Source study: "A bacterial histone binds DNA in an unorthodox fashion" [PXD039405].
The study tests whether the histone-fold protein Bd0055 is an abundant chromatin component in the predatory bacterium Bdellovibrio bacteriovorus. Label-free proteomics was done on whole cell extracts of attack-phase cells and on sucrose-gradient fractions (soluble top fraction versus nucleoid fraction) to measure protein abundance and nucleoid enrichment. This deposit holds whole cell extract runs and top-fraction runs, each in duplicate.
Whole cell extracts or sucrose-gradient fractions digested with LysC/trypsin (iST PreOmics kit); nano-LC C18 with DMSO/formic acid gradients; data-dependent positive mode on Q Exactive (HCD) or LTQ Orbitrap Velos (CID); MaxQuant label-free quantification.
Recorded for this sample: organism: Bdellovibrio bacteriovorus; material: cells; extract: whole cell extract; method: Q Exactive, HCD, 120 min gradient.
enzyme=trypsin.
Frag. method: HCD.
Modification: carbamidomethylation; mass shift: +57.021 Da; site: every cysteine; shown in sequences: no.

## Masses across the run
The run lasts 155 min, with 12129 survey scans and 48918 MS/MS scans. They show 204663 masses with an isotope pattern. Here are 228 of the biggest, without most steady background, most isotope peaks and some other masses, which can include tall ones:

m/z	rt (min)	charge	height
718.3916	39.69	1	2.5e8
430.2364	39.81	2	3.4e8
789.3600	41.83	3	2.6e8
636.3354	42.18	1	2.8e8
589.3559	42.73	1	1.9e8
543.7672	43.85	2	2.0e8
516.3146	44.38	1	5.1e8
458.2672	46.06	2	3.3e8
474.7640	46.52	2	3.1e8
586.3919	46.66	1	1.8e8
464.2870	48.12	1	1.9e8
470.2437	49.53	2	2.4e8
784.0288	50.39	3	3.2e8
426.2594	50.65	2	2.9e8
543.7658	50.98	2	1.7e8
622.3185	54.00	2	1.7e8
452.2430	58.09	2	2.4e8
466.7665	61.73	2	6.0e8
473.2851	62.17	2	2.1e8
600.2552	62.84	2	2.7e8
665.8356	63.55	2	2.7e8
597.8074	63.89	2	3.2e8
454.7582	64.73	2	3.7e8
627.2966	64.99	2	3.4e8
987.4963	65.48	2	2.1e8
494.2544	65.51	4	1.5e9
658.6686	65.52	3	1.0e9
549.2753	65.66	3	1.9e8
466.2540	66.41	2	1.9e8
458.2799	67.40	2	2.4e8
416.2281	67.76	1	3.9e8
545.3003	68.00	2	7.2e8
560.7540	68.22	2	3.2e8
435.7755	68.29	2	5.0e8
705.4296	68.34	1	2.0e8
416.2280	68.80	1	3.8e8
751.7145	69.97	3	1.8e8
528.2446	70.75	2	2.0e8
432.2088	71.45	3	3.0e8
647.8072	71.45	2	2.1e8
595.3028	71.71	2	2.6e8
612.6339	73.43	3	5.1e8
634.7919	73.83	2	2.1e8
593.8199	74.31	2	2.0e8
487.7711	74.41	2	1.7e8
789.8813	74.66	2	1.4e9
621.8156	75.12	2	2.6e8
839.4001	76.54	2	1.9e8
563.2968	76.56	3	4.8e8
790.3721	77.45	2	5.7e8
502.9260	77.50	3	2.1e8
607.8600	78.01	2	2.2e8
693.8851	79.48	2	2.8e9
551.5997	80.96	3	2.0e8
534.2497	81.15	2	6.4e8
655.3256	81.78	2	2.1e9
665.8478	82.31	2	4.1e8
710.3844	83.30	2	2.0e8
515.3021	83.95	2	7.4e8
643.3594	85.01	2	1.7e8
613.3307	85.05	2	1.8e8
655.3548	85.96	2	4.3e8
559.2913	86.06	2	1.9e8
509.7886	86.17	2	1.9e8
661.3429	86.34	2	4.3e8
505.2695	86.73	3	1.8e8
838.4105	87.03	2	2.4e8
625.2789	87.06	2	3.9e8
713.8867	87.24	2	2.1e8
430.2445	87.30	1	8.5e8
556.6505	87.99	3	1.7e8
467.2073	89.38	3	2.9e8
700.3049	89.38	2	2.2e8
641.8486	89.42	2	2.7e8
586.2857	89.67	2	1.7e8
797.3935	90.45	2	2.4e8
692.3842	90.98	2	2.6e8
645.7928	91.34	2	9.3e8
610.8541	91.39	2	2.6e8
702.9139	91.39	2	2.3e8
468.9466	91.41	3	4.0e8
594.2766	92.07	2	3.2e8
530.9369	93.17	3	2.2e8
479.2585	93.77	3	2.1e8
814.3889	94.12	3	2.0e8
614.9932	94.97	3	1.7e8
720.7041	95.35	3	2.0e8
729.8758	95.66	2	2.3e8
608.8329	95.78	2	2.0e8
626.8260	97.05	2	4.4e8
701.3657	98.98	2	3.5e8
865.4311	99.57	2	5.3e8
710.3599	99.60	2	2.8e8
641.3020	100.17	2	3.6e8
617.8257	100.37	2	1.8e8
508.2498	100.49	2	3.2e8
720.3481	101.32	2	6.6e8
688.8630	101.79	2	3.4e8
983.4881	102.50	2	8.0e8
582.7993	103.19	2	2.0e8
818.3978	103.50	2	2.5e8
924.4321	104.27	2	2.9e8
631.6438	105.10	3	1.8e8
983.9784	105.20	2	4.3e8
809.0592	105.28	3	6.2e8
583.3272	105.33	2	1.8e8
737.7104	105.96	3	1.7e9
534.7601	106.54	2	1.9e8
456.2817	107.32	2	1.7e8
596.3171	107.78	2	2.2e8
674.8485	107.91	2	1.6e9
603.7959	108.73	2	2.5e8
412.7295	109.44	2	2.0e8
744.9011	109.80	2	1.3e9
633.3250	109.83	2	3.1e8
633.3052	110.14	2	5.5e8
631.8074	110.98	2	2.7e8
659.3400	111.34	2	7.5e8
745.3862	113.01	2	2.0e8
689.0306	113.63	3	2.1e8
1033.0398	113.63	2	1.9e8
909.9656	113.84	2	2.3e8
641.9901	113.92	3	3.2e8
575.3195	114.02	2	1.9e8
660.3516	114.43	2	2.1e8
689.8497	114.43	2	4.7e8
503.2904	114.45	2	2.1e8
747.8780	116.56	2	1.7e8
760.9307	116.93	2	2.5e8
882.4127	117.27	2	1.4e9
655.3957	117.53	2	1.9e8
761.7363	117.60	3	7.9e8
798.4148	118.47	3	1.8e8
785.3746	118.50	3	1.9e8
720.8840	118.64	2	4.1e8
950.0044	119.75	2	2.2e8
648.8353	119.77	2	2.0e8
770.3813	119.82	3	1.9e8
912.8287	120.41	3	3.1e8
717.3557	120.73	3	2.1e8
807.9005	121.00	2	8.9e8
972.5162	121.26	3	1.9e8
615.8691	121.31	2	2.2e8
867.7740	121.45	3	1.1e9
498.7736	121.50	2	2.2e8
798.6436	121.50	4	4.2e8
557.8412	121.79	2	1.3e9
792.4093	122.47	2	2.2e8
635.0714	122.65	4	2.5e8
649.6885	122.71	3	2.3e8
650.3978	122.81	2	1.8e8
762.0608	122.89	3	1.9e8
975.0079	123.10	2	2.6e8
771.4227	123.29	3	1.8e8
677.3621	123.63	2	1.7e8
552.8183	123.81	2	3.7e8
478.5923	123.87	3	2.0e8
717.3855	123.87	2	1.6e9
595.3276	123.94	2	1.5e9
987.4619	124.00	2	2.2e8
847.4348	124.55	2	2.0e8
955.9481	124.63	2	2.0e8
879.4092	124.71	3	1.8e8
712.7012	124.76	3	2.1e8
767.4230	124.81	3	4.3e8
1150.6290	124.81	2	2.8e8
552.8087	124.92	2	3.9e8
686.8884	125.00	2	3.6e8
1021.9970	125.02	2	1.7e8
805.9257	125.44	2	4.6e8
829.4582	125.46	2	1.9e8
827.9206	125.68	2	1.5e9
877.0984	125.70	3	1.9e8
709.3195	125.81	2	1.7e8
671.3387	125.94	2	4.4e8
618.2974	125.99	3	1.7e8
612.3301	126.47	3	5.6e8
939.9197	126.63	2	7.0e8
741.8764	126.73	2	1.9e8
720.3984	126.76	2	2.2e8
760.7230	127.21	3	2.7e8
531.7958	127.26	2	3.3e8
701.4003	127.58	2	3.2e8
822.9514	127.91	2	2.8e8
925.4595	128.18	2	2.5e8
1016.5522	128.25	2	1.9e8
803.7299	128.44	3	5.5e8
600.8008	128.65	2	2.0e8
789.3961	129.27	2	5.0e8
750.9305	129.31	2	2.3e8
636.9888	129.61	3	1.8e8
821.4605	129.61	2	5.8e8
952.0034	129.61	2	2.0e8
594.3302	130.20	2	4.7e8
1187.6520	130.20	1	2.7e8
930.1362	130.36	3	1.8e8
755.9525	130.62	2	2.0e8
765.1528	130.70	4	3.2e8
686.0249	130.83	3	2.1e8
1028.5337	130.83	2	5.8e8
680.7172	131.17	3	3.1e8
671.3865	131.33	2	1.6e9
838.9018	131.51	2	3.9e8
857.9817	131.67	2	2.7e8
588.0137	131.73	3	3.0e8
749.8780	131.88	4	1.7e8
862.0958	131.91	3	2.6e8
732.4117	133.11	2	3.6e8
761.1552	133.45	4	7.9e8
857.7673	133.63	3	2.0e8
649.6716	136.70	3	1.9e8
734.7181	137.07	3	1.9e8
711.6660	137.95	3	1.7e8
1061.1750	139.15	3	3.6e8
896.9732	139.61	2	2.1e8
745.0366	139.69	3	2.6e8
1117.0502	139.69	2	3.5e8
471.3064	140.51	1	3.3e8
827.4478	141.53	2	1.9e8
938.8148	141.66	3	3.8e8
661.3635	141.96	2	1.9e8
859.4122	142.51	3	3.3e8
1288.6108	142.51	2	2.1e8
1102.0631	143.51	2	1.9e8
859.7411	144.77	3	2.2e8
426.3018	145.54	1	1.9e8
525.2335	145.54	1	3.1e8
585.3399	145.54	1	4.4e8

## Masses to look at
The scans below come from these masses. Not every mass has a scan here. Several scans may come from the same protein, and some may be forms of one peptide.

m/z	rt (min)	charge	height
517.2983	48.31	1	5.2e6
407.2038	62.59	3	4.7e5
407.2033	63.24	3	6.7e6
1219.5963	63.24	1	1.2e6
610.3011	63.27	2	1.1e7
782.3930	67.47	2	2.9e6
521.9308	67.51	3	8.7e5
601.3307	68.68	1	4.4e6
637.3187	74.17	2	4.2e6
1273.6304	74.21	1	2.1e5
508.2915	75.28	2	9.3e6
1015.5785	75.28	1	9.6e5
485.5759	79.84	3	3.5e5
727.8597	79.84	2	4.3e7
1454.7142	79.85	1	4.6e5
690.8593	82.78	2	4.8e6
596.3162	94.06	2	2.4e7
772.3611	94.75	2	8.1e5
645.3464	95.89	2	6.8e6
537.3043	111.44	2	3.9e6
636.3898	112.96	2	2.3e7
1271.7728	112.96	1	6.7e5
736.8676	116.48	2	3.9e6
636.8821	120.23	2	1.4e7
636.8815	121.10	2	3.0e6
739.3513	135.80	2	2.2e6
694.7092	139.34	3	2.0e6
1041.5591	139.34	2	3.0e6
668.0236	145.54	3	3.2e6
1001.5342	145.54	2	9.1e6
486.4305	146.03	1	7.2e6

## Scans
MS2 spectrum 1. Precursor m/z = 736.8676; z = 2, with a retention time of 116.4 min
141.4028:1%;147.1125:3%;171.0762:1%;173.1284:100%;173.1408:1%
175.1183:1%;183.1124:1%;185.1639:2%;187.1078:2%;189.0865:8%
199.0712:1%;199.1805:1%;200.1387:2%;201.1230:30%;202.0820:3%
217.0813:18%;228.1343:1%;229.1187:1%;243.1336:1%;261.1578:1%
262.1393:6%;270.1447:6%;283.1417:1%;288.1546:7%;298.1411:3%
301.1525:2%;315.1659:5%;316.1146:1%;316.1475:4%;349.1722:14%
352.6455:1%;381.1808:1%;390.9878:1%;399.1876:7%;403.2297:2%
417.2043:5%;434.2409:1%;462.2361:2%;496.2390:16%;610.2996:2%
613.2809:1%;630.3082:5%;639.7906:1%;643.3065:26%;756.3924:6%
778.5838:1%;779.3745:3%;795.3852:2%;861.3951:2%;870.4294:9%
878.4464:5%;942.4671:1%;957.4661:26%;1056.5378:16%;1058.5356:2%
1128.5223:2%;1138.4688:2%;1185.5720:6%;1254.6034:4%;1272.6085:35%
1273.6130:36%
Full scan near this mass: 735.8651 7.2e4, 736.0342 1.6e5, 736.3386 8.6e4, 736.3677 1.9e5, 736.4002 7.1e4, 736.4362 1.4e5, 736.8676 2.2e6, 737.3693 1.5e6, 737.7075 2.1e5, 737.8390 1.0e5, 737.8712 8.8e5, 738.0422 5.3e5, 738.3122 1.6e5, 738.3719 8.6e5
Leading candidate: TVSEVSNIFFSDK [0.99]
Protein: Tetratricopeptide repeat protein (Bd0043, Q6MRN2)
Peak identities:
y1	147.1125
y2	262.1393
y3	349.1722
y4	496.2390
y5	643.3065
y6	756.3924
y7	870.4294
y8	957.4661
y9	1056.5378
y10	1185.5720
y11	1272.6085
b2	201.1230
b3	288.1546
y11-H2O	1254.6034
b2-H2O	183.1124
b3-H2O	270.1447
b4-H2O	399.1876
a2	173.1284
internal VS	187.1078
internal SE-CO	189.0865
internal SE-H2O	199.0712
internal NI-CO	200.1387
internal SN	202.0820
internal SE	217.0813
internal NI	228.1343
internal EV	229.1187
internal IF	261.1578
internal VSN-H2O	283.1417
internal VSE-H2O	298.1411
internal VSN	301.1525
internal SNI	315.1659
internal VSE	316.1475
internal SNIF	462.2361
y11 13C	1273.6130

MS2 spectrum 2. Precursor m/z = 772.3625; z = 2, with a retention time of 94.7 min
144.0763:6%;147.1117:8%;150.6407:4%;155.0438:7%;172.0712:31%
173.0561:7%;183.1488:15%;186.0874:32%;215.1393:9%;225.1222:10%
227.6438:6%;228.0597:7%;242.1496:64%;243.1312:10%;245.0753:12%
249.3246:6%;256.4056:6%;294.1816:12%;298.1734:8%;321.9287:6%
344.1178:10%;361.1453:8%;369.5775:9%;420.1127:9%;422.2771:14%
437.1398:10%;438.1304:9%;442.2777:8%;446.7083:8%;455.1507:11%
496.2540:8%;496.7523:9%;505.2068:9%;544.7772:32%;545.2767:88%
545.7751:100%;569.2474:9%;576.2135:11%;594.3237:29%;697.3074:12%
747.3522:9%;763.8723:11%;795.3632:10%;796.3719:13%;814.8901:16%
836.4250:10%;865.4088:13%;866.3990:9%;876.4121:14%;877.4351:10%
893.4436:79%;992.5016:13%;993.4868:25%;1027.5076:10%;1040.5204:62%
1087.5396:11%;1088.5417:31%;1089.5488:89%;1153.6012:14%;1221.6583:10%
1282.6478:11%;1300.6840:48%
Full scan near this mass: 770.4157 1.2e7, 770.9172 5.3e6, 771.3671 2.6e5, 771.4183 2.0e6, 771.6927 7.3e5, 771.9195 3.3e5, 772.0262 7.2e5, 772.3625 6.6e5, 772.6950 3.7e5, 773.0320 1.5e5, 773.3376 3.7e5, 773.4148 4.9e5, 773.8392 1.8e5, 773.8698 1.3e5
Leading candidate: no peptide assigned

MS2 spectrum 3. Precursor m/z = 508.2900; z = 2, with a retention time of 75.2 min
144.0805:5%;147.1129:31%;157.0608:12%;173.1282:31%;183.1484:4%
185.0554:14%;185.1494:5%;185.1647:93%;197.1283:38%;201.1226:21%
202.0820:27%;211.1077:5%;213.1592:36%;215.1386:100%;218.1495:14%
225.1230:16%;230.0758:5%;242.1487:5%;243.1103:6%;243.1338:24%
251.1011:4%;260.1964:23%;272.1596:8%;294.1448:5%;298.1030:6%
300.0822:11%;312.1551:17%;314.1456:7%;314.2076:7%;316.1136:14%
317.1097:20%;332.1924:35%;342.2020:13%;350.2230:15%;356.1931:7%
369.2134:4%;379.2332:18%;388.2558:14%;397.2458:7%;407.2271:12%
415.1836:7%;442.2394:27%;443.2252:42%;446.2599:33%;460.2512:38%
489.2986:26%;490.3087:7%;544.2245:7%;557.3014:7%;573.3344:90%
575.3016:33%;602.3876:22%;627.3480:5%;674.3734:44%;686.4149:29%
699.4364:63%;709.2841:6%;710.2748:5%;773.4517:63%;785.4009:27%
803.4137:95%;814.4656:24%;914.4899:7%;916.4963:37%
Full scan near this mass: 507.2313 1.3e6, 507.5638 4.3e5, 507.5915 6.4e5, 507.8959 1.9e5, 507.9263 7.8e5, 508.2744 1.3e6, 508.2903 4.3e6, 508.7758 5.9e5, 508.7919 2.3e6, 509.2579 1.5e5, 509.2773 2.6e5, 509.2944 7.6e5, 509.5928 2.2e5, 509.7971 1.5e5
Leading candidate: VLEVEGELK [0.90]; ELSLIQNAK [0.05]
Another sequence also explains some of the peaks.
Protein: Tetratricopeptide repeat protein (Bd0043, Q6MRN2)
Peak identities (top candidate):
y1	147.1129
y2	260.1964
y4	446.2599
y5	575.3016
y6	674.3734
y7	803.4137
y8	916.4963
b2	213.1592
b3	342.2020
y7-H2O	785.4009
a2	185.1647
a3	314.2076
internal EGE-H2O	298.1030
internal EGE	316.1136
internal EVEG	415.1836
Probable second peptide in the scan: SNDPLTGLAK/2 at m/z 508.28, with b2 202.0820, y2 218.1495, b3 317.1097, y4 388.2558, y5 489.2986, y6 602.3876, y7 699.4364, y8 814.4656

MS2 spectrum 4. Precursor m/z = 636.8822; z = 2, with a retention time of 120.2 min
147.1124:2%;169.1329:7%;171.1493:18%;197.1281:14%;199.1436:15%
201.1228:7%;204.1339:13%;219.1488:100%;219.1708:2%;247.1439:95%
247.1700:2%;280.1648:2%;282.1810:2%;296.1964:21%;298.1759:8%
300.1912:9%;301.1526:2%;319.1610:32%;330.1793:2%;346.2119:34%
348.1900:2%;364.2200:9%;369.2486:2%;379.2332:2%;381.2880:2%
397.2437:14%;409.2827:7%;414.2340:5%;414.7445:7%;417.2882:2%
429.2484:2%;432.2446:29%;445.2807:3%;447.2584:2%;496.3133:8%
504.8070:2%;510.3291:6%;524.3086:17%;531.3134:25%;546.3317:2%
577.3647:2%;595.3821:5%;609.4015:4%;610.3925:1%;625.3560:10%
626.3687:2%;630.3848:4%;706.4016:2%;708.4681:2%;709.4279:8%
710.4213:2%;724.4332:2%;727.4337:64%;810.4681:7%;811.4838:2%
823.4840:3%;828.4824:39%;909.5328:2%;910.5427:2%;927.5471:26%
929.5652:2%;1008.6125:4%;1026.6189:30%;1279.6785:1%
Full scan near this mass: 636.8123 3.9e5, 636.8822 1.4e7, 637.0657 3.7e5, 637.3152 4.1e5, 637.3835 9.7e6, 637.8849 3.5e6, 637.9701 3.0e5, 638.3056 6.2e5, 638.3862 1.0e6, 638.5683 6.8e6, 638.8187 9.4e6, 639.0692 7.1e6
Leading candidate: FVVVTPVVLN[+0.9840]GK [0.99]
Protein: PilZ domain-containing protein (Bd2524, Q6MK86)
Peak identities:
y1	147.1124
y2	204.1339
y3	319.1610
y4	432.2446
y5	531.3134
y6	630.3848
y7	727.4337
y7^2	364.2200
y8	828.4824
y8^2	414.7445
y9	927.5471
y10	1026.6189
b2	247.1439
b3	346.2119
b4	445.2807
b5	546.3317
y3-H2O	301.1526
y4-H2O	414.2340
y8-H2O	810.4681
y9-H2O	909.5328
y10-H2O	1008.6125
y10-H2O^2	504.8070
b7-H2O	724.4332
a2	219.1488
a4	417.2882
internal PV-CO	169.1329
internal VV-CO	171.1493
internal PV	197.1281
internal VV	199.1436
internal VT	201.1228
internal VTP-H2O	280.1648
internal VVT-H2O	282.1810
internal PVV	296.1964
internal VTP	298.1759
internal VVT	300.1912
internal VVTP	397.2437
internal PVVL	409.2827
internal PVVLN[+0.9840]	524.3086
y9-H2O 13C	910.5427

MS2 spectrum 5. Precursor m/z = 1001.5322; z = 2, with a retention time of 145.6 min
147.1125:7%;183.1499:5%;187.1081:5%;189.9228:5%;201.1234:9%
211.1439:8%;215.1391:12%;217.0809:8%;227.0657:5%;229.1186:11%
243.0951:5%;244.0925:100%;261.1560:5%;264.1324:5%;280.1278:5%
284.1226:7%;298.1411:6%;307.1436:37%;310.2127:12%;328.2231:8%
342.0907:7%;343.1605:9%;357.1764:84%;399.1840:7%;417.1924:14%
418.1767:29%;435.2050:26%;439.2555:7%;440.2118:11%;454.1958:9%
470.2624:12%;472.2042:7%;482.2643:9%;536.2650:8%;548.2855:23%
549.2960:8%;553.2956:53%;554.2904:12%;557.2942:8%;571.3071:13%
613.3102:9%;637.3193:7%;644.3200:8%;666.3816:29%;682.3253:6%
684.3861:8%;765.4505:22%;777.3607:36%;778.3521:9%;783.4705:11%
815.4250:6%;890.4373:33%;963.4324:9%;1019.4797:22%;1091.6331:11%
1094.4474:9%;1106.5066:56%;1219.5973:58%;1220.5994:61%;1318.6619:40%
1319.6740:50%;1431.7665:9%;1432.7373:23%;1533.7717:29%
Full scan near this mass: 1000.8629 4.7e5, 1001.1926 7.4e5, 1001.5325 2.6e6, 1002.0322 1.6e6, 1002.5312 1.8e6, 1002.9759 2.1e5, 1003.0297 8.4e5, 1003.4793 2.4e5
Leading candidate: DQLLTLVLSEINDIQCK [0.99]
Protein: PilZ domain-containing protein (Bd2524, Q6MK86)
Peak identities:
y1	147.1125
y2	307.1436
y3	435.2050
y4	548.2855
y6	777.3607
y7	890.4373
y8	1019.4797
y9	1106.5066
y10	1219.5973
y11	1318.6619
y12	1431.7665
b2	244.0925
b3	357.1764
b4	470.2624
b5	571.3071
b6	684.3861
b7	783.4705
y3-H2O	417.1924
y3-NH3	418.1767
b2-NH3	227.0657
b5-H2O	553.2956
b6-H2O	666.3816
b7-H2O	765.4505
internal LS	201.1234
internal LT	215.1391
internal SE	217.0809
internal DI	229.1186
internal LLT-H2O	310.2127
internal LLT	328.2231
internal IND	343.1605
internal EIND	472.2042
y10 13C	1220.5994
y11 13C	1319.6740

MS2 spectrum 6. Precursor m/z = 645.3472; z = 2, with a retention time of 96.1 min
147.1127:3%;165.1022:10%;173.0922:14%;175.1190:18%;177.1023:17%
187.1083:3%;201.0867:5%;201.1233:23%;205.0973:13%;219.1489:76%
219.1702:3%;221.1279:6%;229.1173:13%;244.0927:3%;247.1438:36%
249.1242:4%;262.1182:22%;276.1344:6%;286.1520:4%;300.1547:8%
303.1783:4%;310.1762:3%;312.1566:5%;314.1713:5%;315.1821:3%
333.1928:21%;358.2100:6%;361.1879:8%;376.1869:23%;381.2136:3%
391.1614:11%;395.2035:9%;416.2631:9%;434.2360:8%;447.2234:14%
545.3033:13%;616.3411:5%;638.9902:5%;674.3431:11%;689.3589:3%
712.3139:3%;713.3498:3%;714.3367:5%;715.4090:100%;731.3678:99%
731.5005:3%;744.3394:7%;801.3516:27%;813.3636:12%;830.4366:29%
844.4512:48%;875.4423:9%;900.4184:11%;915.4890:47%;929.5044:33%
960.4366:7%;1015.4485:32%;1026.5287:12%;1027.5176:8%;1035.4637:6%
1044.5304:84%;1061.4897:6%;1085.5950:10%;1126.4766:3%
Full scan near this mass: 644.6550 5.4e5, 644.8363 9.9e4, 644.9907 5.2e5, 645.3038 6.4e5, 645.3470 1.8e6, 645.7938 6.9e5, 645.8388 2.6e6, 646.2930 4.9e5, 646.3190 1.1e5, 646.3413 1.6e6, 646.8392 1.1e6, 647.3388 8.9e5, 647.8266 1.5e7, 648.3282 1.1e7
Leading candidate: GFGVVDPAISTAR [0.99]
Protein: PilZ domain-containing protein (Bd2524, Q6MK86)
Peak identities:
y1	175.1190
y4	434.2360
y7	715.4090
y7^2	358.2100
y8	830.4366
y9	929.5044
y11	1085.5950
b2	205.0973
b3	262.1182
b4	361.1879
b11	1044.5304
b11-H2O	1026.5287
a2	177.1023
a4	333.1928
internal VDP	312.1566
internal VVD	314.1713

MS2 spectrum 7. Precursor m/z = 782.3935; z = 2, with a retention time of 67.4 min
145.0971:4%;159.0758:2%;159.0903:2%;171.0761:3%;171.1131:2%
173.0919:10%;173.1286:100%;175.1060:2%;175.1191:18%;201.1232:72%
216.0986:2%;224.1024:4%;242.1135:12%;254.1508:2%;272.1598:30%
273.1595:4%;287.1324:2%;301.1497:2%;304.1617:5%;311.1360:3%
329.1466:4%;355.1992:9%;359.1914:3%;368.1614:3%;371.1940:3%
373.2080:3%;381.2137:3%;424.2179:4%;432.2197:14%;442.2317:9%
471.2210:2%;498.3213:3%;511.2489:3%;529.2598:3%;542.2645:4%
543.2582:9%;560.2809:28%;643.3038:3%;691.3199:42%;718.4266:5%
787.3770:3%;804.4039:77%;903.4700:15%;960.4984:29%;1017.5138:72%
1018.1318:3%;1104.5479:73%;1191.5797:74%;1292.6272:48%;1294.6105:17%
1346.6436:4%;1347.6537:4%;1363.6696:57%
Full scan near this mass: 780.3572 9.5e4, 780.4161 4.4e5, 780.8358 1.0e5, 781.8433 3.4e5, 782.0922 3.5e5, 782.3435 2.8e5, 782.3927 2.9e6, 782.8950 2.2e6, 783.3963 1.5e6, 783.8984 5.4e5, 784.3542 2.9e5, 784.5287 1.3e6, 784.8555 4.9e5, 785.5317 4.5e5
Leading candidate: TVATSSGGVLMQQER [0.99]
Protein: Uncharacterized protein (Bd3776, Q6MGY9)
Peak identities:
y1	175.1191
y2	304.1617
y3	432.2197
y4	560.2809
y5	691.3199
y6	804.4039
y7	903.4700
y8	960.4984
y9	1017.5138
y10	1104.5479
y11	1191.5797
y12	1292.6272
y13	1363.6696
b2	201.1232
b3	272.1598
b4	373.2080
y2-NH3	287.1324
y4-H2O	542.2645
y4-NH3	543.2582
y6-NH3	787.3770
y13-NH3	1346.6436
b3-H2O	254.1508
b4-H2O	355.1992
b5-H2O	442.2317
b6-H2O	529.2598
b8-H2O	643.3038
a2	173.1286
internal AT-CO	145.0971
internal VA	171.1131
internal AT	173.0919
internal SGGV	301.1497
internal VATS	359.1914
y13-NH3 13C	1347.6537

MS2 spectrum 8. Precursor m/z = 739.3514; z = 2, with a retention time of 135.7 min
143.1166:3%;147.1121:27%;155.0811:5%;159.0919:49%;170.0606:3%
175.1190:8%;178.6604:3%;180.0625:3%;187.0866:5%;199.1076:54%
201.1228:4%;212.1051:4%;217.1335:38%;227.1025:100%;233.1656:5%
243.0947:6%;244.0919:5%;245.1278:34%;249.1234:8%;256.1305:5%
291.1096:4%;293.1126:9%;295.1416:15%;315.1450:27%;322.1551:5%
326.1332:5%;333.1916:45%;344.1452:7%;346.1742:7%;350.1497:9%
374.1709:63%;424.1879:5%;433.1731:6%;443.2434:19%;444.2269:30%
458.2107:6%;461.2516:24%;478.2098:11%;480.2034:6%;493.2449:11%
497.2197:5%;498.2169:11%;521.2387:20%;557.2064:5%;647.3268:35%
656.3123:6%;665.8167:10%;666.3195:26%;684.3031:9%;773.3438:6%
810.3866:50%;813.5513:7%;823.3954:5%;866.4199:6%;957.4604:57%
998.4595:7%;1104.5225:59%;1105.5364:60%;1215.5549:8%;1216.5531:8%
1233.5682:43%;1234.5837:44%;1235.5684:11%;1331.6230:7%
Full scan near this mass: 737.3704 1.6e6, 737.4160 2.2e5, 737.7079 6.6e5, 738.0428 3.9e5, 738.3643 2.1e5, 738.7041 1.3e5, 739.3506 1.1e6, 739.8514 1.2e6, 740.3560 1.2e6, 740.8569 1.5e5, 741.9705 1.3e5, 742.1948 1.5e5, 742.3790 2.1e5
Leading candidate: FPEFFYWQWK [0.99]
Protein: Tetratricopeptide repeat protein (Bd0043, Q6MRN2)
Peak identities:
y1	147.1121
y2	333.1916
y3	461.2516
y4	647.3268
y5	810.3866
y6	957.4604
y7	1104.5225
y8	1233.5682
y9^2	665.8167
b2	245.1278
b3	374.1709
b4	521.2387
y3-NH3	444.2269
y8-H2O	1215.5549
y8-NH3	1216.5531
a2	217.1335
a3	346.1742
a4	493.2449
internal PE-CO	199.1076
internal PE	227.1025
internal FF	295.1416
internal WQ	315.1450
internal YW-CO	322.1551
internal YW	350.1497
internal EFF	424.1879
internal YWQ	478.2098
internal FYW	497.2197
internal PEFFY	684.3031
imm(W)	159.0919

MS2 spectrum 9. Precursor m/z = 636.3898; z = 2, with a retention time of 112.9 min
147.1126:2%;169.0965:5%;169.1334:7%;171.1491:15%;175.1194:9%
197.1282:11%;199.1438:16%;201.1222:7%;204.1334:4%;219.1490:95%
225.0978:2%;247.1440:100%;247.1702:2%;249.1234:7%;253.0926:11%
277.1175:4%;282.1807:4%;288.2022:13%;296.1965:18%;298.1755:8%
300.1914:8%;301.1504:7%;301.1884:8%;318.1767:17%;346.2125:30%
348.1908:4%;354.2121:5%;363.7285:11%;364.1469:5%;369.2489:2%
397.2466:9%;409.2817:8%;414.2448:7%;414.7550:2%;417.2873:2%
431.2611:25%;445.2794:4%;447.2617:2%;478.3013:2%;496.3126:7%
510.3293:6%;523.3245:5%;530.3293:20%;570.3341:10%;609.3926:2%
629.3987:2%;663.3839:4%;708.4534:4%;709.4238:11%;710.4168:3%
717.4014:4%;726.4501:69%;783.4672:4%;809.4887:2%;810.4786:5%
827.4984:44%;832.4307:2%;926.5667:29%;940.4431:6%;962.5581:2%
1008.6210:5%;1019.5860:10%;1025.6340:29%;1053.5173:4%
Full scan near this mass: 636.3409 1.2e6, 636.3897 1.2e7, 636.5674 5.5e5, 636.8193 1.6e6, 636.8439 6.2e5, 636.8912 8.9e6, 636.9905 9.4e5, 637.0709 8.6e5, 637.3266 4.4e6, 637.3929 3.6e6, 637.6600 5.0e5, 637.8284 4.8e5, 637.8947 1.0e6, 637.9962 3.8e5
Against scan 4, the neutral mass is about 0.98 Da lighter. The peaks in common include that scan's b2, b3, b4, y1 and y2. Shifted by that mass: scan 4's y3 to 318.1767, y4 to 431.2611, y5 to 530.3293, y6 to 629.3987, y7 to 726.4501.
Leading candidate: FVVVTPVVLNGK [0.99]
Protein: PilZ domain-containing protein (Bd2524, Q6MK86)
Peak identities:
y1	147.1126
y2	204.1334
y3	318.1767
y4	431.2611
y5	530.3293
y6	629.3987
y7	726.4501
y7^2	363.7285
y8	827.4984
y9	926.5667
y10	1025.6340
b2	247.1440
b3	346.2125
b4	445.2794
y3-NH3	301.1504
y7-NH3	709.4238
y8-H2O	809.4887
y8-NH3	810.4786
a2	219.1490
a4	417.2873
internal PV-CO	169.1334
internal VV-CO	171.1491
internal PV	197.1282
internal VV	199.1438
internal VT	201.1222
internal VVT-H2O	282.1807
internal PVV	296.1965
internal VTP	298.1755
internal VVT	300.1914
internal VVTP	397.2466
internal PVVL	409.2817
internal PVVLN	523.3245

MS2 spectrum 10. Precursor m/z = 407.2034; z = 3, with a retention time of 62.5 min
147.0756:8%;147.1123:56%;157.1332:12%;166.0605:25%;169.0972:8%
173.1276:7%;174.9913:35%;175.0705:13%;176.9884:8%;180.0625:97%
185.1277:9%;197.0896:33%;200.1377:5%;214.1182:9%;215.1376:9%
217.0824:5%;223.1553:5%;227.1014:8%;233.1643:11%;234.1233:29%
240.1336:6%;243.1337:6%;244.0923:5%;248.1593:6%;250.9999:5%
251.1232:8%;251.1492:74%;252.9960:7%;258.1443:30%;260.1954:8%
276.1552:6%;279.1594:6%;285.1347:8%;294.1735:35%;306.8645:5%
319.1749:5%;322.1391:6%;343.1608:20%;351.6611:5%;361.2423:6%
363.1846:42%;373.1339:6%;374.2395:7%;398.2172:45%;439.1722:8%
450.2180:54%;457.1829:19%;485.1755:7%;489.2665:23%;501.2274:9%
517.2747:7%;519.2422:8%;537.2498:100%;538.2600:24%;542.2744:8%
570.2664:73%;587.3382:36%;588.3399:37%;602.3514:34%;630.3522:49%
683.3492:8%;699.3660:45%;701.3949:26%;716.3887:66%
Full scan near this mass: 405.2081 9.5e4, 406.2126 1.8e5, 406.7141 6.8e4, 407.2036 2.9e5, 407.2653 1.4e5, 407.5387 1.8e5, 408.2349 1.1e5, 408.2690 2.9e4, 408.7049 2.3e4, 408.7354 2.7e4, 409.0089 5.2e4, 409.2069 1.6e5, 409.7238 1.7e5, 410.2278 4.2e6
Leading candidate: IHFDGLSSSEK [0.99]
Protein: PilZ domain-containing protein (Bd2524, Q6MK86)
Peak identities:
y1	147.1123
y2	276.1552
y3	363.1846
y4	450.2180
y5	537.2498
b2	251.1492
b3	398.2172
b5	570.2664
b6	683.3492
y2-H2O	258.1443
y5-H2O	519.2422
a2	223.1553
a5	542.2744
internal HFDG	457.1829

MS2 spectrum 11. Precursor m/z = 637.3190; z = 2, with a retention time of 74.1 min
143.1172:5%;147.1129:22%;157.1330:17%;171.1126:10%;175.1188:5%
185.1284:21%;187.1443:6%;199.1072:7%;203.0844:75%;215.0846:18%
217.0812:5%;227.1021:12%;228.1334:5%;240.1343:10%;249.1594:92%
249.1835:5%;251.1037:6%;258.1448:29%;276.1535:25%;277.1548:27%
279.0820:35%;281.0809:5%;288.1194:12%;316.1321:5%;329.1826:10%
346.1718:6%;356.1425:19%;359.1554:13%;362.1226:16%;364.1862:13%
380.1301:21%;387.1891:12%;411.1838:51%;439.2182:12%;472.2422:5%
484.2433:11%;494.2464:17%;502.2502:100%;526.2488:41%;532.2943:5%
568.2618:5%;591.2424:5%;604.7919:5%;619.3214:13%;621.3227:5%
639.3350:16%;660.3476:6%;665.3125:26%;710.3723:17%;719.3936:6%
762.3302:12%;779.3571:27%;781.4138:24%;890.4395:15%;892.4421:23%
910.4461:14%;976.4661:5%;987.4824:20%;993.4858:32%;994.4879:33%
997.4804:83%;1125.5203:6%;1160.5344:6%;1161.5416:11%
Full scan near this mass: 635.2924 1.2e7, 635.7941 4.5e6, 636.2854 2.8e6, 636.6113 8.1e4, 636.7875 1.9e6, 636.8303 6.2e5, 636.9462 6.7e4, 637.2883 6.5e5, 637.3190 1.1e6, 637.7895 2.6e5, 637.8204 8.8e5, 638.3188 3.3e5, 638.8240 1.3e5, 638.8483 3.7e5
Leading candidate: LYSEAAISYEK [0.99]
Protein: Uncharacterized protein (Bd3776, Q6MGY9)
Peak identities:
y1	147.1129
y2	276.1535
y3	439.2182
y4	526.2488
y5	639.3350
y6	710.3723
y7	781.4138
y8	910.4461
y9	997.4804
y10	1160.5344
b2	277.1548
b3	364.1862
y2-H2O	258.1448
y5-H2O	621.3227
y8-H2O	892.4421
b3-H2O	346.1718
a2	249.1594
internal SEA	288.1194
internal SEAA	359.1554

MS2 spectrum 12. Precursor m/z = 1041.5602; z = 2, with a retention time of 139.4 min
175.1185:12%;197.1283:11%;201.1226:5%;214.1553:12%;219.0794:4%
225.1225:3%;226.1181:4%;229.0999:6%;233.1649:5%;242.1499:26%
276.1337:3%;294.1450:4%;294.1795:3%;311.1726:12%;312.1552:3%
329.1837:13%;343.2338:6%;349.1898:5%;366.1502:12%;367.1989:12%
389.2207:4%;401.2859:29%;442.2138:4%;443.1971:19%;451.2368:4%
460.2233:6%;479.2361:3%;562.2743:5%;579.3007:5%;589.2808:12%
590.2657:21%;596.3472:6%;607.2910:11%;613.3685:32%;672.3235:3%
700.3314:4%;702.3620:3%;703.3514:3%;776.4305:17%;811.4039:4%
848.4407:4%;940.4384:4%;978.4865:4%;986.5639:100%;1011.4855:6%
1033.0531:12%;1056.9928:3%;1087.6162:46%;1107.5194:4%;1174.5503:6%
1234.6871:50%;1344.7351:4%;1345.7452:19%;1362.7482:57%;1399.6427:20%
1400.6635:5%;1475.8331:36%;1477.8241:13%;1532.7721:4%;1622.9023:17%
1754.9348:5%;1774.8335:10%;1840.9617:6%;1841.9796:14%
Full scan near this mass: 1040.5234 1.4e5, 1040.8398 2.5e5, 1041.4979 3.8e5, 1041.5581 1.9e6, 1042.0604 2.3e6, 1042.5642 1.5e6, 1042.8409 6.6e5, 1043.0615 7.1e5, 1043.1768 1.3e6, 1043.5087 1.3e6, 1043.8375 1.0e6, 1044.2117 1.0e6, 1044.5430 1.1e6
Leading candidate: QLSMFIQFTPIYPDIIR [0.99]
Protein: Uncharacterized protein (Bd3776, Q6MGY9)
Peak identities:
y1	175.1185
y3	401.2859
y5	613.3685
y6	776.4305
y8	986.5639
y9	1087.6162
y10	1234.6871
y11	1362.7482
y12	1475.8331
y13	1622.9023
y15	1840.9617
b2	242.1499
b3	329.1837
b4	460.2233
b5	607.2910
b7	848.4407
y5-NH3	596.3472
y11-H2O	1344.7351
b2-NH3	225.1225
b3-H2O	311.1726
b3-NH3	312.1552
b4-H2O	442.2138
b4-NH3	443.1971
b5-H2O	589.2808
b5-NH3	590.2657
b6-H2O	702.3620
b6-NH3	703.3514
b8-NH3	978.4865
a2	214.1553
a5	579.3007
p-NH3^2	1033.0531
internal LS	201.1226
internal SM	219.0794
internal QF	276.1337
internal SMF	366.1502
internal FIQ	389.2207
internal LSMF	479.2361

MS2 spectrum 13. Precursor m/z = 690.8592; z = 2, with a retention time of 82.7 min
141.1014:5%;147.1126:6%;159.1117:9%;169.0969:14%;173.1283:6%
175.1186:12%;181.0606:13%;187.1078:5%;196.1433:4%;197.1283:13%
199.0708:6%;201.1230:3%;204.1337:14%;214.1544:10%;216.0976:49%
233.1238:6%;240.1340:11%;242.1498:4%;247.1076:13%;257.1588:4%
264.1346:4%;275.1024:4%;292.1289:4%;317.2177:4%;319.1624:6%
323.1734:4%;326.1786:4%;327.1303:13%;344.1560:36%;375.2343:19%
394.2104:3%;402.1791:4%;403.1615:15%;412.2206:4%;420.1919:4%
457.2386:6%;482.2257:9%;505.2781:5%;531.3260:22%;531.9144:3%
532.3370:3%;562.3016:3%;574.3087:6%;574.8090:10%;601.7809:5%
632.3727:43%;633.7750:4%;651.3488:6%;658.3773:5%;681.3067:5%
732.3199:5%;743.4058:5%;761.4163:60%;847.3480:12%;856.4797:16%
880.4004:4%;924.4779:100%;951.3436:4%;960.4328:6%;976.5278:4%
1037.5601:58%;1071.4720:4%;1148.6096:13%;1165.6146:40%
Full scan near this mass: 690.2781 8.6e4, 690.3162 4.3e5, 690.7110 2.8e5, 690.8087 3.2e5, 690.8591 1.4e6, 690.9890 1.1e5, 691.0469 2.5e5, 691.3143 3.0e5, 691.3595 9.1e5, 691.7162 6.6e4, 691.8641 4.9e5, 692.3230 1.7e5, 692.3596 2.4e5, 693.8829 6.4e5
Leading candidate: SQQLYETGVSLR [0.99]
Protein: Tetratricopeptide repeat protein (Bd0043, Q6MRN2)
Peak identities:
y1	175.1186
y3	375.2343
y5	531.3260
y6	632.3727
y7	761.4163
y8	924.4779
y9	1037.5601
y10	1165.6146
b2	216.0976
b3	344.1560
b4	457.2386
y7-H2O	743.4058
y10-H2O^2	574.3087
b2-NH3	199.0708
b3-NH3	327.1303
b6-NH3	732.3199
internal VS-CO	159.1117
internal VS-H2O	169.0969
internal SL-CO	173.1283
internal VS	187.1078
internal SL	201.1230
internal QL-CO	214.1544
internal QL	242.1498
Probable second peptide in the scan: QYQLDSYYDGK/2 at m/z 690.31, with y1 147.1126, y2 204.1337, b2 292.1289, y3 319.1624, y4 482.2257, y7 847.3480, y8 960.4328

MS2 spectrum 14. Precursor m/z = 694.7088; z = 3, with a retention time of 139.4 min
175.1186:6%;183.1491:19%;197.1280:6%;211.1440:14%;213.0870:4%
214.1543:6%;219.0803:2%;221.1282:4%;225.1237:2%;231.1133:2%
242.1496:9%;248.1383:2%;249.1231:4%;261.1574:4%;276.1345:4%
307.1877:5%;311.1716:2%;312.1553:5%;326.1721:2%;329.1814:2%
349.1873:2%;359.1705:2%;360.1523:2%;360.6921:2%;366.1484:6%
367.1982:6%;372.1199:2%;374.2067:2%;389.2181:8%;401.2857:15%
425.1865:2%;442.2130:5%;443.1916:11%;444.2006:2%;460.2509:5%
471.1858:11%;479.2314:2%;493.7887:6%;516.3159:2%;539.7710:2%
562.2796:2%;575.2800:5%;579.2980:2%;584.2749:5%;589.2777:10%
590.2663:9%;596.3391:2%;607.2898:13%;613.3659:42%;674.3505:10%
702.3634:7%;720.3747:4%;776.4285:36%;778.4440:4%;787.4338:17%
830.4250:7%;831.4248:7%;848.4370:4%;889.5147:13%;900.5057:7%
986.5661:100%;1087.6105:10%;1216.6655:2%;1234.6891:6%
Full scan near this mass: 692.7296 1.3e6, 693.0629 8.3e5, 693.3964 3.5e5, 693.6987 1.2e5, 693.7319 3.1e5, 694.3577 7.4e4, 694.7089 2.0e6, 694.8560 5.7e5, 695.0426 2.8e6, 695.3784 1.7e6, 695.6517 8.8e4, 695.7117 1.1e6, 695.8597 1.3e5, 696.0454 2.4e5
Same neutral mass as scan 12, in a different charge state and at about the same time. Recurring here: scan 12's b7, y1, y3, y5, y6, y8, y9 and y10.
Leading candidate: QLSMFIQFTPIYPDIIR [0.99]
Protein: Uncharacterized protein (Bd3776, Q6MGY9)
Peak identities:
y1	175.1186
y3	401.2857
y4	516.3159
y5	613.3659
y5^2	307.1877
y6	776.4285
y7	889.5147
y8	986.5661
y8^2	493.7887
y9	1087.6105
y10	1234.6891
b2	242.1496
b3	329.1814
b5	607.2898
b6	720.3747
b7	848.4370
y5-NH3	596.3391
y10-H2O	1216.6655
b2-NH3	225.1237
b3-H2O	311.1716
b3-NH3	312.1553
b4-H2O	442.2130
b4-NH3	443.1916
b5-H2O	589.2777
b5-NH3	590.2663
b6-H2O	702.3634
b7-H2O	830.4250
a2	214.1543
a5	579.2980
internal PI-CO	183.1491
internal PI	211.1440
internal PD	213.0870
internal SM	219.0803
internal FT-CO	221.1282
internal FT-H2O	231.1133
internal QF-CO	248.1383
internal FT	249.1231
internal FI	261.1574
internal QF	276.1345
internal PDI	326.1721
internal SMF	366.1484
internal PIY	374.2067
internal FIQ	389.2181
internal LSMF	479.2314
b7-H2O 13C	831.4248

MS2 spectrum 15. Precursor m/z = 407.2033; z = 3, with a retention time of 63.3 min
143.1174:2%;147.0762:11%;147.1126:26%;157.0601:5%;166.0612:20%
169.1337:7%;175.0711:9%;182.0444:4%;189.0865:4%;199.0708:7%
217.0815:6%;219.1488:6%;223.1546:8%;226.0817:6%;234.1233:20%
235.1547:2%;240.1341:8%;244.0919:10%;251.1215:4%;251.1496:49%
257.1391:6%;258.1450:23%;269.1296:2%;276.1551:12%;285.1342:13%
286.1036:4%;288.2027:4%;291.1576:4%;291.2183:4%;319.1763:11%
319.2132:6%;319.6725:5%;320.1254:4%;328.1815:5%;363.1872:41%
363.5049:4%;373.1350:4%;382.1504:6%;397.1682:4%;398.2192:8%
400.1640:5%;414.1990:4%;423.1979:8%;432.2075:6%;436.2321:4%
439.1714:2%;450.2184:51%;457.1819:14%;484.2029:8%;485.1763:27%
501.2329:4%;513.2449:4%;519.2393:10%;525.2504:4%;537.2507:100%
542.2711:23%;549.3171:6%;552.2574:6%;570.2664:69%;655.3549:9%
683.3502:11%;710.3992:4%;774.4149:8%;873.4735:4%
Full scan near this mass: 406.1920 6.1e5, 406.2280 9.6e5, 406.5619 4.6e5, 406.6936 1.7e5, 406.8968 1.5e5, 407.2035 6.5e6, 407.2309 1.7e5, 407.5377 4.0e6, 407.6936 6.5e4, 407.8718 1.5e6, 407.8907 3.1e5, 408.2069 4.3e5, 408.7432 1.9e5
Same precursor as scan 10. The peaks in common include scan 10's b3, b5, b6, y1, y2, y3, y4 and y5.
Leading candidate: IHFDGLSSSEK [0.99]
Protein: PilZ domain-containing protein (Bd2524, Q6MK86)
Peak identities:
y1	147.1126
y2	276.1551
y3	363.1872
y4	450.2184
y5	537.2507
y5^2	269.1296
b2	251.1496
b3	398.2192
b4	513.2449
b5	570.2664
b6	683.3502
y2-H2O	258.1450
y4-H2O	432.2075
y5-H2O	519.2393
b5-H2O	552.2574
a2	223.1546
a5	542.2711
a6	655.3549
internal SS-CO	147.0762
internal SS-H2O	157.0601
internal SS	175.0711
internal SE-CO	189.0865
internal SE-H2O	199.0708
internal SE	217.0815
internal HF-CO	257.1391
internal HF	285.1342
internal FDG	320.1254
internal HFD	400.1640
internal HFDG	457.1819

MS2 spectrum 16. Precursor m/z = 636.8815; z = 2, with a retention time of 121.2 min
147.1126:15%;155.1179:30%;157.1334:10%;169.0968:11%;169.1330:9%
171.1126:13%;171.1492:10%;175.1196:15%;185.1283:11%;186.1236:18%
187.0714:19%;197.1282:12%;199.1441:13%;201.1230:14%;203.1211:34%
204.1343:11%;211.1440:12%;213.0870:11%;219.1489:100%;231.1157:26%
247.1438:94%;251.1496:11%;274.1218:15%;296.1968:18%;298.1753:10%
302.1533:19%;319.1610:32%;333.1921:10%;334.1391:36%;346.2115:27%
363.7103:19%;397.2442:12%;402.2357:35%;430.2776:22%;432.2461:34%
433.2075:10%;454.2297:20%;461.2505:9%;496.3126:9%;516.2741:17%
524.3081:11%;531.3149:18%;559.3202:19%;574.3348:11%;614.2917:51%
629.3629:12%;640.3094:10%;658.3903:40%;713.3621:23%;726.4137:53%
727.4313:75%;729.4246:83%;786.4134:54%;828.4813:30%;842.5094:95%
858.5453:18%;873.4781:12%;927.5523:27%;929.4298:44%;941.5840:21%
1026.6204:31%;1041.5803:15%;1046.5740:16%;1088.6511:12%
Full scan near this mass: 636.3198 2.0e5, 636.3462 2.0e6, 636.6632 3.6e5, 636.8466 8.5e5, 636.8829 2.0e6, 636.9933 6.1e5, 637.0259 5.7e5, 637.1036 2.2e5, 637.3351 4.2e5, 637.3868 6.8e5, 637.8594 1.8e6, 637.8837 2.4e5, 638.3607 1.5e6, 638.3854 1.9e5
Same precursor as scan 4. Shared peaks include that scan's y2, y3, y4, y5, y7, y8, y9 and y10.
Leading candidate: FVVVTPVVLN[+0.9840]GK [0.99]
Protein: PilZ domain-containing protein (Bd2524, Q6MK86)
Peak identities:
y1	147.1126
y2	204.1343
y3	319.1610
y4	432.2461
y5	531.3149
y7	727.4313
y8	828.4813
y9	927.5523
y10	1026.6204
b2	247.1438
b3	346.2115
y2-H2O	186.1236
a2	219.1489
internal PVV	296.1968
internal VTP	298.1753
internal VVTP	397.2442
internal PVVLN[+0.9840]	524.3081

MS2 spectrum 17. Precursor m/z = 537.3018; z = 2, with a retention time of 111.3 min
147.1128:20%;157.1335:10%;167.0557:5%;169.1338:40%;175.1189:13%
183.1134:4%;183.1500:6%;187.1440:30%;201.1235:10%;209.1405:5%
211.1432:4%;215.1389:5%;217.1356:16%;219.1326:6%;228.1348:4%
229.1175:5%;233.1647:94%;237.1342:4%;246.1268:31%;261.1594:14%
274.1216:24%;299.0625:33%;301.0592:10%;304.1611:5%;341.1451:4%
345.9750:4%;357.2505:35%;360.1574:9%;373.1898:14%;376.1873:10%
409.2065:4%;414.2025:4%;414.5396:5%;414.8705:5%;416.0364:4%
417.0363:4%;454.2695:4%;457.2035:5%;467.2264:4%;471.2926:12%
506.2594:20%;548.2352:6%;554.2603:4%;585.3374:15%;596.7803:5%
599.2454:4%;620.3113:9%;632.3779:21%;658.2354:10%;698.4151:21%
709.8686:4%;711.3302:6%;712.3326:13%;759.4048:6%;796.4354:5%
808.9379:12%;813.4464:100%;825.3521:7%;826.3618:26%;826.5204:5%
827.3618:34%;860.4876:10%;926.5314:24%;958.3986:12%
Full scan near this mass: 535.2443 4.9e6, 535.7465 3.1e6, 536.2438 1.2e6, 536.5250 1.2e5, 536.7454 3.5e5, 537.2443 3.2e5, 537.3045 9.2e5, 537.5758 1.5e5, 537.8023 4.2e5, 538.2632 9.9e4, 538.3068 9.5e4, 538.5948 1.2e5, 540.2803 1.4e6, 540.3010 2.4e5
Leading candidate: FLDLNNPLK [0.99]
Protein: Tetratricopeptide repeat protein (Bd0043, Q6MRN2)
Peak identities:
y1	147.1128
y3	357.2505
y4	471.2926
y5	585.3374
y6	698.4151
y7	813.4464
y8	926.5314
b2	261.1594
b3	376.1873
y4-NH3	454.2695
a2	233.1647
internal DLNN	457.2035

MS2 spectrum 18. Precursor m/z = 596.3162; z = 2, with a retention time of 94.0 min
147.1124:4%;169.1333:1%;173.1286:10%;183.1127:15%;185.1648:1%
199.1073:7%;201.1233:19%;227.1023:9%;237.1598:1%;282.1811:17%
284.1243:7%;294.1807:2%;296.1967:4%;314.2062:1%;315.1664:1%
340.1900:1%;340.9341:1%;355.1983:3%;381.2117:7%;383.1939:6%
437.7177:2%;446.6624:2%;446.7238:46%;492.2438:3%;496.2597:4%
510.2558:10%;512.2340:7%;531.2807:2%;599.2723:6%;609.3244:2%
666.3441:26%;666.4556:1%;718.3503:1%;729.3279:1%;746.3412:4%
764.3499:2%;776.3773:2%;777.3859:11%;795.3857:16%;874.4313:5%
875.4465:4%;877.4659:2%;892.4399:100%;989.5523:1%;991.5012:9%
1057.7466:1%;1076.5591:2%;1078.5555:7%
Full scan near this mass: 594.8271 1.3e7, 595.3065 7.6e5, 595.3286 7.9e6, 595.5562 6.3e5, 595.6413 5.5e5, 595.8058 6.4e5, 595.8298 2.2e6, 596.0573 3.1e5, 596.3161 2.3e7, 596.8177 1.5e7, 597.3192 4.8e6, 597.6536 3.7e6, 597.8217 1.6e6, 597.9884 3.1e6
Leading candidate: ISVPEGVESFK [0.99]
Protein: PilZ domain-containing protein (Bd2524, Q6MK86)
Peak identities:
y1	147.1124
y2	294.1807
y3	381.2117
y4	510.2558
y5	609.3244
y6	666.3441
y7	795.3857
y8	892.4399
y8^2	446.7238
y9	991.5012
y9^2	496.2597
b2	201.1233
y4-H2O	492.2438
y8-H2O	874.4313
y8-H2O^2	437.7177
b2-H2O	183.1127
b3-H2O	282.1811
a2	173.1286
internal PE-CO	199.1073
internal PE	227.1023
internal PEG	284.1243
internal VPEG	383.1939
internal PEGVE	512.2340

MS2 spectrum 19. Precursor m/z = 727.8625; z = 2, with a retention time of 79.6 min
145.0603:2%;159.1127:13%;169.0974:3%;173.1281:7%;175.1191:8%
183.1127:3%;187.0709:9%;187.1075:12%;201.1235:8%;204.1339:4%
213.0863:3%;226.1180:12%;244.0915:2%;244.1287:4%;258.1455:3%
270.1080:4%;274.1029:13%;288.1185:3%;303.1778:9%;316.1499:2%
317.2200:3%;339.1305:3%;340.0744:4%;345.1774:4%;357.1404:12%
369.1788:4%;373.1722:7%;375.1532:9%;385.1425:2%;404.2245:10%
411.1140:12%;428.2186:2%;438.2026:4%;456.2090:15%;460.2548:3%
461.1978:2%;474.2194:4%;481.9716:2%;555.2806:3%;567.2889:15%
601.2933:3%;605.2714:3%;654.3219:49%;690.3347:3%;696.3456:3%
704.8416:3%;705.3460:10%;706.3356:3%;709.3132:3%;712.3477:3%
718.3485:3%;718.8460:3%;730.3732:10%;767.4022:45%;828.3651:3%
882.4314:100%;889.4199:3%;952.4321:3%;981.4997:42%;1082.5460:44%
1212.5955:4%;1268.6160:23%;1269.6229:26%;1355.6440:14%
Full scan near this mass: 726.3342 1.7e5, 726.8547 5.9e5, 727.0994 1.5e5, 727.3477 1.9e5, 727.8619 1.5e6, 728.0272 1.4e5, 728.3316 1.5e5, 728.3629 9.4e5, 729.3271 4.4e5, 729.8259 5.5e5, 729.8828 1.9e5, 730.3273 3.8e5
Leading candidate: VSGETVDLSYTGAR [0.99]
Protein: PilZ domain-containing protein (Bd2524, Q6MK86)
Peak identities:
y1	175.1191
y3	303.1778
y4	404.2245
y5	567.2889
y6	654.3219
y7	767.4022
y8	882.4314
y9	981.4997
y10	1082.5460
y12	1268.6160
y13	1355.6440
b2	187.1075
b3	244.1287
b4	373.1722
b5	474.2194
b2-H2O	169.0974
b3-H2O	226.1180
b5-H2O	456.2090
b6-H2O	555.2806
a2	159.1127
a4	345.1774
internal SG	145.0603
internal TV-CO	173.1281
internal TV-H2O	183.1127
internal GE	187.0709
internal TV	201.1235
internal GET-H2O	270.1080
internal SGE	274.1029
internal GET	288.1185
internal TVD	316.1499
internal SGET	375.1532
y12 13C	1269.6229

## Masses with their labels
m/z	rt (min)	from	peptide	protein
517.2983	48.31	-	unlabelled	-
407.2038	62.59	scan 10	IHFDGLSSSEK	PilZ domain-containing protein (Q6MK86)
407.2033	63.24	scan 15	IHFDGLSSSEK	PilZ domain-containing protein (Q6MK86)
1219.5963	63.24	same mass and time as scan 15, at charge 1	IHFDGLSSSEK	PilZ domain-containing protein (Q6MK86)
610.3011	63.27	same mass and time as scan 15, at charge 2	IHFDGLSSSEK	PilZ domain-containing protein (Q6MK86)
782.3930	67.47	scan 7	TVATSSGGVLMQQER	Uncharacterized protein (Q6MGY9)
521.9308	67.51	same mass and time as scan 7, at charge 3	TVATSSGGVLMQQER	Uncharacterized protein (Q6MGY9)
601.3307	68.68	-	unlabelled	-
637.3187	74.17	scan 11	LYSEAAISYEK	Uncharacterized protein (Q6MGY9)
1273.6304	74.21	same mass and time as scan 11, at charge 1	LYSEAAISYEK	Uncharacterized protein (Q6MGY9)
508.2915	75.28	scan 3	VLEVEGELK	Tetratricopeptide repeat protein (Q6MRN2)
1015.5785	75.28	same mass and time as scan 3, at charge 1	VLEVEGELK	Tetratricopeptide repeat protein (Q6MRN2)
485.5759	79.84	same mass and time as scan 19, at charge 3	VSGETVDLSYTGAR	PilZ domain-containing protein (Q6MK86)
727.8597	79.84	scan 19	VSGETVDLSYTGAR	PilZ domain-containing protein (Q6MK86)
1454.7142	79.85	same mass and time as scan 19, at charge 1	VSGETVDLSYTGAR	PilZ domain-containing protein (Q6MK86)
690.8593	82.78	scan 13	SQQLYETGVSLR	Tetratricopeptide repeat protein (Q6MRN2)
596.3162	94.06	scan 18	ISVPEGVESFK	PilZ domain-containing protein (Q6MK86)
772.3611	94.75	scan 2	unlabelled	-
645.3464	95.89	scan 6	GFGVVDPAISTAR	PilZ domain-containing protein (Q6MK86)
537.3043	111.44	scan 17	FLDLNNPLK	Tetratricopeptide repeat protein (Q6MRN2)
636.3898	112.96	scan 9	FVVVTPVVLNGK	PilZ domain-containing protein (Q6MK86)
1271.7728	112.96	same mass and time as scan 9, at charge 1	FVVVTPVVLNGK	PilZ domain-containing protein (Q6MK86)
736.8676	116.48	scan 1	TVSEVSNIFFSDK	Tetratricopeptide repeat protein (Q6MRN2)
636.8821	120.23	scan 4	FVVVTPVVLN[+0.9840]GK	PilZ domain-containing protein (Q6MK86)
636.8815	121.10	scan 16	FVVVTPVVLN[+0.9840]GK	PilZ domain-containing protein (Q6MK86)
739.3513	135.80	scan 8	FPEFFYWQWK	Tetratricopeptide repeat protein (Q6MRN2)
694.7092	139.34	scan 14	QLSMFIQFTPIYPDIIR	Uncharacterized protein (Q6MGY9)
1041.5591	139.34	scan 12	QLSMFIQFTPIYPDIIR	Uncharacterized protein (Q6MGY9)
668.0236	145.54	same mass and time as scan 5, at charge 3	DQLLTLVLSEINDIQCK	PilZ domain-containing protein (Q6MK86)
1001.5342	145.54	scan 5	DQLLTLVLSEINDIQCK	PilZ domain-containing protein (Q6MK86)
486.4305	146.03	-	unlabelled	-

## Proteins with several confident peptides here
- Scans 1, 3, 8, 13 and 17: 5 peptides of Tetratricopeptide repeat protein (Bd0043, Q6MRN2). These scans cover residues 75-99, 200-208, 223-232 and 273-281 of its 288 residues.
- Scans 4, 5, 6, 9, 10, 15, 16, 18 and 19: 6 peptides of PilZ domain-containing protein (Bd2524, Q6MK86). These scans cover residues 84-96, 133-169, 171-187 and 200-210 of its 225 residues.
- Scans 7, 11, 12 and 14: 3 peptides of Uncharacterized protein (Bd3776, Q6MGY9). These scans cover residues 48-62, 90-100 and 161-177 of its 279 residues.